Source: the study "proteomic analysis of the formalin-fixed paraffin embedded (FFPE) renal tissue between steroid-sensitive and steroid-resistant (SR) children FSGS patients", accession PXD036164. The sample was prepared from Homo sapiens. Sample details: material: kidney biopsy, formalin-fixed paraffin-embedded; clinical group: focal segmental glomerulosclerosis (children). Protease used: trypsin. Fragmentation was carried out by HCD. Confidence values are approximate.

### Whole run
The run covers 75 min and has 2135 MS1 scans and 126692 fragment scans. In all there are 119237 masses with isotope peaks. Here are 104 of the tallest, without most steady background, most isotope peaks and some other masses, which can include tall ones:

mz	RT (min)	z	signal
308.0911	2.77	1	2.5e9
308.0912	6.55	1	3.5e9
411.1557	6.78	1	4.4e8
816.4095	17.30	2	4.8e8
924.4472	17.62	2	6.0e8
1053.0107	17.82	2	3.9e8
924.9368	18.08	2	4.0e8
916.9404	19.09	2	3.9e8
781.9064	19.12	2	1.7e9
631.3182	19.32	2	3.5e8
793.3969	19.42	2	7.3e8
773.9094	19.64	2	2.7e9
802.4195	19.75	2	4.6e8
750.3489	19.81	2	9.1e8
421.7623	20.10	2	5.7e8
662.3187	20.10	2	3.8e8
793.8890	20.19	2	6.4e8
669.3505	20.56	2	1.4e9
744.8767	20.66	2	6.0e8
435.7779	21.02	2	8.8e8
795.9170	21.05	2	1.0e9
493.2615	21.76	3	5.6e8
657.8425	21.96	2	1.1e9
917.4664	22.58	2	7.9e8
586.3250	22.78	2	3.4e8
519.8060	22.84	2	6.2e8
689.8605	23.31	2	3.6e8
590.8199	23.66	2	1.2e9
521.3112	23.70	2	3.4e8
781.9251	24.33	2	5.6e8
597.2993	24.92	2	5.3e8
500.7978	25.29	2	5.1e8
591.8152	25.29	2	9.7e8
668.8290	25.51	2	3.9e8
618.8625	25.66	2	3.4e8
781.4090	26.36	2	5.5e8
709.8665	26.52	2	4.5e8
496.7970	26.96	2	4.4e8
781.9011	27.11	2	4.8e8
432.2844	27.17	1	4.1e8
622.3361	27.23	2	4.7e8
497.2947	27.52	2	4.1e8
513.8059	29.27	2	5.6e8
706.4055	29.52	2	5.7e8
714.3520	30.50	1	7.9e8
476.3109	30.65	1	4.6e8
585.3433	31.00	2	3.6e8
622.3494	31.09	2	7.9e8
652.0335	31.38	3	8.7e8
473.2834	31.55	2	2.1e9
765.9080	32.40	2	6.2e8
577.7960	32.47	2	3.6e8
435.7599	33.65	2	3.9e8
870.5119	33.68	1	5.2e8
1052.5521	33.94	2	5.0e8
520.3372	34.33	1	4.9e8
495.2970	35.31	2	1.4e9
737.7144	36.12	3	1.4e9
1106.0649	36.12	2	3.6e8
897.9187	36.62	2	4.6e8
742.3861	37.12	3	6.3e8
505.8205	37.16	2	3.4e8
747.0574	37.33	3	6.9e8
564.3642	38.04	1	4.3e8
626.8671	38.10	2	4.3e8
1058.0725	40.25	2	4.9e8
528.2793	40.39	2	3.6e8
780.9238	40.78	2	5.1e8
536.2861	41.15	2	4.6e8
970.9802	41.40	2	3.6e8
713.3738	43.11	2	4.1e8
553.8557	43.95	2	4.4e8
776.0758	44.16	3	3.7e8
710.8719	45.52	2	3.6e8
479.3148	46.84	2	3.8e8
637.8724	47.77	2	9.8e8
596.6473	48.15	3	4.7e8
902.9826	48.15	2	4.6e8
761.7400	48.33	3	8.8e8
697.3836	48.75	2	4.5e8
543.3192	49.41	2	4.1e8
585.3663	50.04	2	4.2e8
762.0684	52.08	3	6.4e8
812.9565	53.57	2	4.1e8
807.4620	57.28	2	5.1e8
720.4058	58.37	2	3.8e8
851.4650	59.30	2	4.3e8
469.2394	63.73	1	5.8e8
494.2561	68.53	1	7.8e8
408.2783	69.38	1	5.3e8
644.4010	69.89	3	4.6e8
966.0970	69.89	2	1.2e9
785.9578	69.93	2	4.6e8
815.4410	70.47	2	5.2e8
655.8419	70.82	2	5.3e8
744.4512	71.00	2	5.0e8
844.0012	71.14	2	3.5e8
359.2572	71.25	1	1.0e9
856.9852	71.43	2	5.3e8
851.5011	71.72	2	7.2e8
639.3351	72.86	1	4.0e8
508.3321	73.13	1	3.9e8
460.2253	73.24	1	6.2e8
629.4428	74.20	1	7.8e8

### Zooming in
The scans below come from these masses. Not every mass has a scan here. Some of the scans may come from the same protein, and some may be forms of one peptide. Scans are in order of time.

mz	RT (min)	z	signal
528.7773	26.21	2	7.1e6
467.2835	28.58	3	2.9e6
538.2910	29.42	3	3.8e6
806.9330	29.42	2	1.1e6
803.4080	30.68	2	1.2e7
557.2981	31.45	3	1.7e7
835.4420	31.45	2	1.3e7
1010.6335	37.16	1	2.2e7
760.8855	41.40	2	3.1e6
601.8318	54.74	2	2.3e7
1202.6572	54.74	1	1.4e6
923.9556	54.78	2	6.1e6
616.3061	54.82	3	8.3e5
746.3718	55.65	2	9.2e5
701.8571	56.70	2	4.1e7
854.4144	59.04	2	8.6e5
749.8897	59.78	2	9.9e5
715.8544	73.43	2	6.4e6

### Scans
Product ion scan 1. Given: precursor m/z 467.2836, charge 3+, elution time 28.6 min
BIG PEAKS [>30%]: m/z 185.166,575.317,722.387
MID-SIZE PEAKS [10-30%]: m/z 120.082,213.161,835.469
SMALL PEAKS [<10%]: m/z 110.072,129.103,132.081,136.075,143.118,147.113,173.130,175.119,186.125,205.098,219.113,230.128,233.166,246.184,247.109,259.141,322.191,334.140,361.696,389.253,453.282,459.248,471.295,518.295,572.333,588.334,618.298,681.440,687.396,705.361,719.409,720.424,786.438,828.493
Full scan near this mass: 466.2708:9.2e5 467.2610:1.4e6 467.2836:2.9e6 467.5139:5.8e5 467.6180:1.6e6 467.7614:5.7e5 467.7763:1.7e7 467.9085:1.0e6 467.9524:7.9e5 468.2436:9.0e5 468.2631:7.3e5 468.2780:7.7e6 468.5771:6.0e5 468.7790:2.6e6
Peak assignments: 175.119 y1, 322.191 y2, 459.248 y3, 230.128 y3++, 572.333 y4, 719.409 y5, 471.295 b4, 681.440 b6, 828.493 b7, 453.282 b4-H2O, 110.072 immonium H, 120.082 immonium F
Possible sequences:
- K(+14.02)QVTPLFIHFR 75%
Protein: Aminopeptidase N (ANPEP, P15144), if the peptide is right

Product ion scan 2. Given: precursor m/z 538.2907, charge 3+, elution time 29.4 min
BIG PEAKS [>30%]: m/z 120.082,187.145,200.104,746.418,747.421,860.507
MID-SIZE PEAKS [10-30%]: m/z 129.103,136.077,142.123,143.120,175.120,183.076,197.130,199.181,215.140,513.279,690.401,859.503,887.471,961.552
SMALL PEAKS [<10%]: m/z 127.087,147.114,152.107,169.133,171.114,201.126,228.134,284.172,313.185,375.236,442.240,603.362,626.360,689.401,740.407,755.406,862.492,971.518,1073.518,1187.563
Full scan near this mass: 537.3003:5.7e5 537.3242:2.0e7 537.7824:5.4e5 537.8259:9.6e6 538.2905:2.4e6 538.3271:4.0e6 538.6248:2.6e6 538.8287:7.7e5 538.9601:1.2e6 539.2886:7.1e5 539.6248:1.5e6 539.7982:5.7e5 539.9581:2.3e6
Peak assignments: 147.114 y1, 284.172 y2, 442.240 y4, 513.279 y5, 626.360 y6, 740.407 y7, 887.471 y8, 1073.518 y10, 1187.563 y11, 200.104 b2, 313.185 b3, 129.103 y1-H2O, 183.076 b2-NH3, 120.082 immonium F
Possible sequences:
- AQIINDAFNLASAHK 99%
Protein: Aminopeptidase N (ANPEP, P15144)

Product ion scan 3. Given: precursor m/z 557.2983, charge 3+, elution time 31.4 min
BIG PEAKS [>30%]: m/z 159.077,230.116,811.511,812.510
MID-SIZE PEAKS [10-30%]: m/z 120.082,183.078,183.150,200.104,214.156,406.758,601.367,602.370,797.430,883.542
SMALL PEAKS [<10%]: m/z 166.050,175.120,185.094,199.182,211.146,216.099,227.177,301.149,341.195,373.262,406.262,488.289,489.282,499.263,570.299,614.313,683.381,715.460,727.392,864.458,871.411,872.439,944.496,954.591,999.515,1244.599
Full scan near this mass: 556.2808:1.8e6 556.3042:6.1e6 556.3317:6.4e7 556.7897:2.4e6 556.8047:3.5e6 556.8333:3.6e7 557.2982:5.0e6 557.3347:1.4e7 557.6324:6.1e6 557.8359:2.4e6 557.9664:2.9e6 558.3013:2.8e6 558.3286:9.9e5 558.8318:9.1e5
Against scan 2, the neutral mass is about 57.02 Da heavier. Recurring here: scan 2's b2. Shifted by that mass: that scan's y2 to 341.195, y4 to 499.263, y5 to 570.299, y6 to 683.381, y7 to 797.430.
Peak assignments: 341.195 y2, 499.263 y4, 570.299 y5, 683.381 y6, 797.430 y7, 944.496 y8, 1244.599 y11, 200.104 b2, 183.078 b2-NH3, 120.082 immonium F
Possible sequences:
- AQIINDAFNLASAH(+57.02)K 75%
Protein: Aminopeptidase N (ANPEP, P15144), if the peptide is right

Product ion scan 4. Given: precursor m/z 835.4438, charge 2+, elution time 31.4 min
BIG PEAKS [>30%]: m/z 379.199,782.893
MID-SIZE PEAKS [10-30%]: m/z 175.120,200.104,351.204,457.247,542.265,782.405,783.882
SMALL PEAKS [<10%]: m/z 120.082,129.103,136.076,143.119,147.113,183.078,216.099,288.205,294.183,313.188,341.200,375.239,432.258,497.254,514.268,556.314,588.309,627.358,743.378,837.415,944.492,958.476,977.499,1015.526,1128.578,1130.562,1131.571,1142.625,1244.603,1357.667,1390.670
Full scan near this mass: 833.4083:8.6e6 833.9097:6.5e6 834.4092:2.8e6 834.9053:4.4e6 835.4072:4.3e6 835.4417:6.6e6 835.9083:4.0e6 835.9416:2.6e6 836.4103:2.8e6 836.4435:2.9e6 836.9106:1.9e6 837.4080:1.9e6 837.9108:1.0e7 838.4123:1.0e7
Peak assignments: 147.113 y1, 341.200 y2, 944.492 y8, 1015.526 y9, 1130.562 y10, 1244.603 y11, 1357.667 y12, 200.104 b2, 313.188 b3, 129.103 y1-H2O, 183.078 b2-NH3, 120.082 immonium F, 1131.571 y10 iso1
Possible sequences:
- AQIINDAFNLASAH(+57.02)K 40%
Protein: Aminopeptidase N (ANPEP, P15144), if the peptide is right

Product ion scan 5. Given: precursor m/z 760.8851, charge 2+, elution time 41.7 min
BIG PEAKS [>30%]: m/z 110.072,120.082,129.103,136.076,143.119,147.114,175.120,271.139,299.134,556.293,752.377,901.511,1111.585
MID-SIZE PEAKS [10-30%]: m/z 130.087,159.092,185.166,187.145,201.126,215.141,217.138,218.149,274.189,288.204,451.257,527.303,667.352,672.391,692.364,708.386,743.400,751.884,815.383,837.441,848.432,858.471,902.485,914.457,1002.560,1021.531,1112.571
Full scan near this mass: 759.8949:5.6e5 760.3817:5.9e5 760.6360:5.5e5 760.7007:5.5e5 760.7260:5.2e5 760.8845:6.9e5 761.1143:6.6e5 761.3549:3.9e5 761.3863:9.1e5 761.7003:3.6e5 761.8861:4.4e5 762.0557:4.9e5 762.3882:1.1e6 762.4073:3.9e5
Peak assignments: 175.120 y1, 274.189 y2, 672.391 y5, 858.471 y6, 1021.531 y7, 751.884 p-H2O++, 136.076 immonium Y, 159.092 immonium W
Possible sequences:
- QQQDYWLID(+57.02)VR 60%
Protein: Aminopeptidase N (ANPEP, P15144), if the peptide is right

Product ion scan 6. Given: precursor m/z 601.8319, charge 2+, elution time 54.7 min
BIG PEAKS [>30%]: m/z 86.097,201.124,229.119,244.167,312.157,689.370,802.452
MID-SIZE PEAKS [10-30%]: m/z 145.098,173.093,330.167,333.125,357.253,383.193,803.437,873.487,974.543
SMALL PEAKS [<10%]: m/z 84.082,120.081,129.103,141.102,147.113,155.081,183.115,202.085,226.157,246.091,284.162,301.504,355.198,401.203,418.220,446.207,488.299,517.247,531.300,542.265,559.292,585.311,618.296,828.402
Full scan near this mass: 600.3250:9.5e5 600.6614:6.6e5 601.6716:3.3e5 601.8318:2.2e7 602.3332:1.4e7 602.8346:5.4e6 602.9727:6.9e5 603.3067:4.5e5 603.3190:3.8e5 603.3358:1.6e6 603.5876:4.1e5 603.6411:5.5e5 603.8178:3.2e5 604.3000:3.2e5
Peak assignments: 147.113 y1, 244.167 y2, 357.253 y3, 488.299 y4, 689.370 y6, 802.452 y7, 873.487 y8, 974.543 y9, 229.119 b2, 330.167 b3, 401.203 b4, 129.103 y1-H2O, 226.157 y2-H2O, 585.311 y5-NH3, 312.157 b3-H2O, 383.193 b4-H2O, 828.402 b8-H2O, 201.124 a2, 145.098 internal-TA-CO, 155.081 internal-TA-H2O, 173.093 internal-TA, 202.085 internal-SN, 246.091 internal-NM, 333.125 internal-SNM, 446.207 internal-LSNM, 84.082 immonium K-NH3, 86.097 immonium L/I
Possible sequences:
- DLTALSNMLPK 99%
Protein: Aminopeptidase N (ANPEP, P15144)

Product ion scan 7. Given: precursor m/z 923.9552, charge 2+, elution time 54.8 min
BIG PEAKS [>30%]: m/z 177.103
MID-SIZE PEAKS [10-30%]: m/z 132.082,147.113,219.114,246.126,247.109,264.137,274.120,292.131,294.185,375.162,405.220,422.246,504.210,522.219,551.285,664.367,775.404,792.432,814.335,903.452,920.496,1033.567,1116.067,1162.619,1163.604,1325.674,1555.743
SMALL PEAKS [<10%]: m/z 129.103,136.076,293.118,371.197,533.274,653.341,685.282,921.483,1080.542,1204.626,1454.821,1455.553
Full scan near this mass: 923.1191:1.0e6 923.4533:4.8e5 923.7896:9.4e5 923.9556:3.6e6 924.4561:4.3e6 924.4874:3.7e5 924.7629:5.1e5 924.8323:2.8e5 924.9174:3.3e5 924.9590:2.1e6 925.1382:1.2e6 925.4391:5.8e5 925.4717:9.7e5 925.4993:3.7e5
Peak assignments: 147.113 y1, 294.185 y2, 422.246 y3, 551.285 y4, 664.367 y5, 792.432 y6, 920.496 y7, 1033.567 y8, 1162.619 y9, 1325.674 y10, 1555.743 y12, 292.131 b2, 522.219 b4, 685.282 b5, 814.335 b6, 129.103 y1-H2O, 405.220 y3-NH3, 533.274 y4-H2O, 775.404 y6-NH3, 903.452 y7-NH3, 274.120 b2-H2O, 375.162 b3-H2O, 504.210 b4-H2O, 177.103 a1, 264.137 a2, 371.197 internal-ELQ, 136.076 immonium Y
Possible sequences:
- (+57.02)-FSTEYELQQLEQFK 75%
Protein: Aminopeptidase N (ANPEP, P15144), if the peptide is right

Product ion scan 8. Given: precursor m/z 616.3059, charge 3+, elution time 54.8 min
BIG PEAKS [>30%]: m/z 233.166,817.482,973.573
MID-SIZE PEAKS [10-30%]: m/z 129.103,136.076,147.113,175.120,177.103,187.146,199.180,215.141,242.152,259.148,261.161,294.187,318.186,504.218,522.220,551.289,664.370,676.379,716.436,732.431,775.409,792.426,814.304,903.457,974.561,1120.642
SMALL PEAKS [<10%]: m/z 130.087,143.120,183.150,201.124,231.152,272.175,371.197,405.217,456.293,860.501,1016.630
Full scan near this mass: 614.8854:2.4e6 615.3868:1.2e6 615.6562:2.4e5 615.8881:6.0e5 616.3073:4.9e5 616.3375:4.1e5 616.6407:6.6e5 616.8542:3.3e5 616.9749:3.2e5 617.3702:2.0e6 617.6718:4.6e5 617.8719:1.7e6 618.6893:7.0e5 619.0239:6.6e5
Peak assignments: 147.113 y1, 294.187 y2, 551.289 y4, 664.370 y5, 792.426 y6, 522.220 b4, 129.103 y1-H2O, 130.087 y1-NH3, 405.217 y3-NH3, 775.409 y6-NH3, 903.457 y7-NH3, 504.218 b4-H2O, 177.103 a1, 136.076 immonium Y
Possible sequences:
- (+57.02)-FSTEYELQQLEQFK 35%
Protein: Aminopeptidase N (ANPEP, P15144), if the peptide is right

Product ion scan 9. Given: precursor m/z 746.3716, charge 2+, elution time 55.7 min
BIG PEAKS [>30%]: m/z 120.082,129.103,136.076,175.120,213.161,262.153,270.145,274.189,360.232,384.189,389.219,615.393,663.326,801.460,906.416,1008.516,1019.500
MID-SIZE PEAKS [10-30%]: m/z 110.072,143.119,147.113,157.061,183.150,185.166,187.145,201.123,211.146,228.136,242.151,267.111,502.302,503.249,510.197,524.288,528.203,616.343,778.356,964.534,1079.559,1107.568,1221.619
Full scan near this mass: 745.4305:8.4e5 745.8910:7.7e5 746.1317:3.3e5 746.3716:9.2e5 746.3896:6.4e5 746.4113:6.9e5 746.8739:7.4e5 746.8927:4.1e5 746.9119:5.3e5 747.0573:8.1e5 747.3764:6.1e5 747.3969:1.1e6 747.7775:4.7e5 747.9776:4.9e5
Peak assignments: 175.120 y1, 274.189 y2, 389.219 y3, 502.302 y4, 615.393 y5, 801.460 y6, 964.534 y7, 1079.559 y8, 157.061 b1, 528.203 b4, 267.111 b2-H2O, 510.197 b4-H2O, 136.076 immonium Y
Possible sequences:
- (+27.99)-QQQDYWLIDVR 90%
Protein: Aminopeptidase N (ANPEP, P15144)

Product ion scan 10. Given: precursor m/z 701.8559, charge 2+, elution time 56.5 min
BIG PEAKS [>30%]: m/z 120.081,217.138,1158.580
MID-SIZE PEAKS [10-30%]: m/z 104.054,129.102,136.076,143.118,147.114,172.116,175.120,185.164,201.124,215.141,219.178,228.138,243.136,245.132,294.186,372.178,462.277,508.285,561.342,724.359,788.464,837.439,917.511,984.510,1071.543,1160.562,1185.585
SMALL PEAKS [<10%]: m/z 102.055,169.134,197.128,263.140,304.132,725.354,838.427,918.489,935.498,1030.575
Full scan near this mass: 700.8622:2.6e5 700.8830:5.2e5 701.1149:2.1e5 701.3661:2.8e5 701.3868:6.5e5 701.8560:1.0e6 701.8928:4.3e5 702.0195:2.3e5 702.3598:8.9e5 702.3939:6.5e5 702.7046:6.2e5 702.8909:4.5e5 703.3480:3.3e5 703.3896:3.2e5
Peak assignments: 147.114 y1, 294.186 y2, 508.285 y4, 724.359 y6, 837.439 y7, 984.510 y8, 1071.543 y9, 1158.580 y10, 245.132 b2, 129.102 y1-H2O, 217.138 a2, 201.124 internal-LS, 102.055 immonium E, 104.054 immonium M, 120.081 immonium F
Possible sequences:
- MLSSFLSEDVFK 99%
Protein: Aminopeptidase N (ANPEP, P15144)
Likely co-fragmented peptide: LEELENLVSSLR (2+), giving 175.120 y1, 243.136 b2, 372.178 b3, 561.342 y5, 788.464 y7, 917.511 y8

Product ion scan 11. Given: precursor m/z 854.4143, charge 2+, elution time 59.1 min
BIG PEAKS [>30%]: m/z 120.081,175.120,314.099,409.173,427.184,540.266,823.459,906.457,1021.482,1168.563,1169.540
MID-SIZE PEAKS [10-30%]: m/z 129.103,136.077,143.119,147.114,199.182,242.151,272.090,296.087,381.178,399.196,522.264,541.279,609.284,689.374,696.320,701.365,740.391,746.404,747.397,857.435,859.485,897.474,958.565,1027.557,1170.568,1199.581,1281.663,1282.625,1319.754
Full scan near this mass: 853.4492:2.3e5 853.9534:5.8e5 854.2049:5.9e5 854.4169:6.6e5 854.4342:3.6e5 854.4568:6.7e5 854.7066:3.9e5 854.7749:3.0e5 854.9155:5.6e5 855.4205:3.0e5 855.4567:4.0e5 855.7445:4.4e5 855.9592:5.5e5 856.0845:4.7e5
Peak assignments: 147.114 y1, 609.284 y6, 696.320 y7, 906.457 y9, 1021.482 y10, 1168.563 y11, 314.099 b3, 427.184 b4, 540.266 b5, 129.103 y1-H2O, 296.087 b3-H2O, 409.173 b4-H2O, 522.264 b5-H2O, 1169.540 b11-NH3, 120.081 immonium F
Possible sequences:
- EN(-17.03)SLLFDPLSSSSSNK 70%
Protein: Aminopeptidase N (ANPEP, P15144), if the peptide is right

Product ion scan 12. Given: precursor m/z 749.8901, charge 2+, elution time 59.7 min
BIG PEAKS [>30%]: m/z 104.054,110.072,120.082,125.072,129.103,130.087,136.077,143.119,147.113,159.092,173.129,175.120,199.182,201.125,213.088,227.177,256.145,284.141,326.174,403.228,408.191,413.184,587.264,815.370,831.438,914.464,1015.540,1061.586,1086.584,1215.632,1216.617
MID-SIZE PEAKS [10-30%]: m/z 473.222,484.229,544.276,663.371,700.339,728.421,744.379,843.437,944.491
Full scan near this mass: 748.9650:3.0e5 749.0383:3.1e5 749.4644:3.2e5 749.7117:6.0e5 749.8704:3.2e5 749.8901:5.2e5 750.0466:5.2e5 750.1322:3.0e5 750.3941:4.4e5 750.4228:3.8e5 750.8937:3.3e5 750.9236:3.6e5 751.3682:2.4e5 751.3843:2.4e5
Peak assignments: 147.113 y1, 544.276 y4, 744.379 y6, 831.438 y7, 944.491 y8, 1015.540 y9, 1086.584 y10, 1215.632 y11, 284.141 b2, 413.184 b3, 129.103 y1-H2O, 130.087 y1-NH3, 256.145 a2, 173.129 internal-LS-CO, 201.125 internal-LS, 120.082 immonium F, 136.077 immonium Y, 159.092 immonium W
Possible sequences:
- PWEAALSSLSYFK 99%
Protein: Aminopeptidase N (ANPEP, P15144)

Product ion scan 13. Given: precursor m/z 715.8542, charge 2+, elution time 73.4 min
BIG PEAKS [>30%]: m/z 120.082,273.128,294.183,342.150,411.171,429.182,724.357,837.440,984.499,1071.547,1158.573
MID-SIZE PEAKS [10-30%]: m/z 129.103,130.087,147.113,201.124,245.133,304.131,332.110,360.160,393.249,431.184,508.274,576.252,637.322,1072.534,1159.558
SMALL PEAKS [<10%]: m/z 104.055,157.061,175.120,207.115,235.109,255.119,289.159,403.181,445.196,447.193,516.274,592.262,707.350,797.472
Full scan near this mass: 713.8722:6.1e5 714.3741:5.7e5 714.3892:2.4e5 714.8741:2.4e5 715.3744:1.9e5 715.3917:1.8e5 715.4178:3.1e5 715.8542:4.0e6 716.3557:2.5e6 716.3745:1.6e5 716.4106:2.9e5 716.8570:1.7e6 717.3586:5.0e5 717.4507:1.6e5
Against scan 10, this peptide measures about 28.00 Da heavier. Shared peaks include scan 10's y1, y2, y4, y6, y7, y8, y9 and y10. Shifted by that mass: scan 10's b2 to 273.128.
Peak assignments: 147.113 y1, 294.183 y2, 393.249 y3, 508.274 y4, 637.322 y5, 724.357 y6, 837.440 y7, 984.499 y8, 1071.547 y9, 1158.573 y10, 273.128 b2, 360.160 b3, 447.193 b4, 707.350 b6, 129.103 y1-H2O, 130.087 y1-NH3, 255.119 b2-H2O, 342.150 b3-H2O, 429.182 b4-H2O, 576.252 b5-H2O, 245.133 a2, 201.124 internal-LS, 207.115 internal-SF-CO, 235.109 internal-SF, 332.110 internal-SED, 445.196 internal-LSED, 104.055 immonium M, 120.082 immonium F
Possible sequences:
- (+27.99)-MLSSFLSEDVFK 90%
Protein: Aminopeptidase N (ANPEP, P15144)

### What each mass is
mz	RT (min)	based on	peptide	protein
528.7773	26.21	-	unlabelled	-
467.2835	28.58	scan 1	K(+14.02)QVTPLFIHFR (uncertain)	ANPEP, if the peptide is right
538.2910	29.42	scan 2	AQIINDAFNLASAHK	ANPEP
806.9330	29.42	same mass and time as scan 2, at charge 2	AQIINDAFNLASAHK	ANPEP
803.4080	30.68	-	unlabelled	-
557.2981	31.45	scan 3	AQIINDAFNLASAH(+57.02)K (uncertain)	ANPEP, if the peptide is right
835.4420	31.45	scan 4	AQIINDAFNLASAH(+57.02)K (only a guess)	ANPEP, if the peptide is right
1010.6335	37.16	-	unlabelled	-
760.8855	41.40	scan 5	QQQDYWLID(+57.02)VR (uncertain)	ANPEP, if the peptide is right
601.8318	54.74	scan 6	DLTALSNMLPK	ANPEP
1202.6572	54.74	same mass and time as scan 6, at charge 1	DLTALSNMLPK	ANPEP
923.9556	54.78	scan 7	(+57.02)-FSTEYELQQLEQFK (uncertain)	ANPEP, if the peptide is right
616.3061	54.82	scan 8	(+57.02)-FSTEYELQQLEQFK (only a guess)	ANPEP, if the peptide is right
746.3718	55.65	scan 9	(+27.99)-QQQDYWLIDVR	ANPEP
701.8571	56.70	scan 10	MLSSFLSEDVFK	ANPEP
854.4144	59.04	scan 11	EN(-17.03)SLLFDPLSSSSSNK (uncertain)	ANPEP, if the peptide is right
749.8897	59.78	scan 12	PWEAALSSLSYFK	ANPEP
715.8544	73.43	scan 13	(+27.99)-MLSSFLSEDVFK	ANPEP

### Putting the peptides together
- Scans 2, 6, 9, 10, 12 and 13: 5 peptides of Aminopeptidase N (ANPEP, P15144). These scans cover residues 242-252, 486-497, 596-606, 659-673 and 694-706 of its 967 residues. Scans 1, 3, 4, 5, 7, 8 and 11 may belong here too.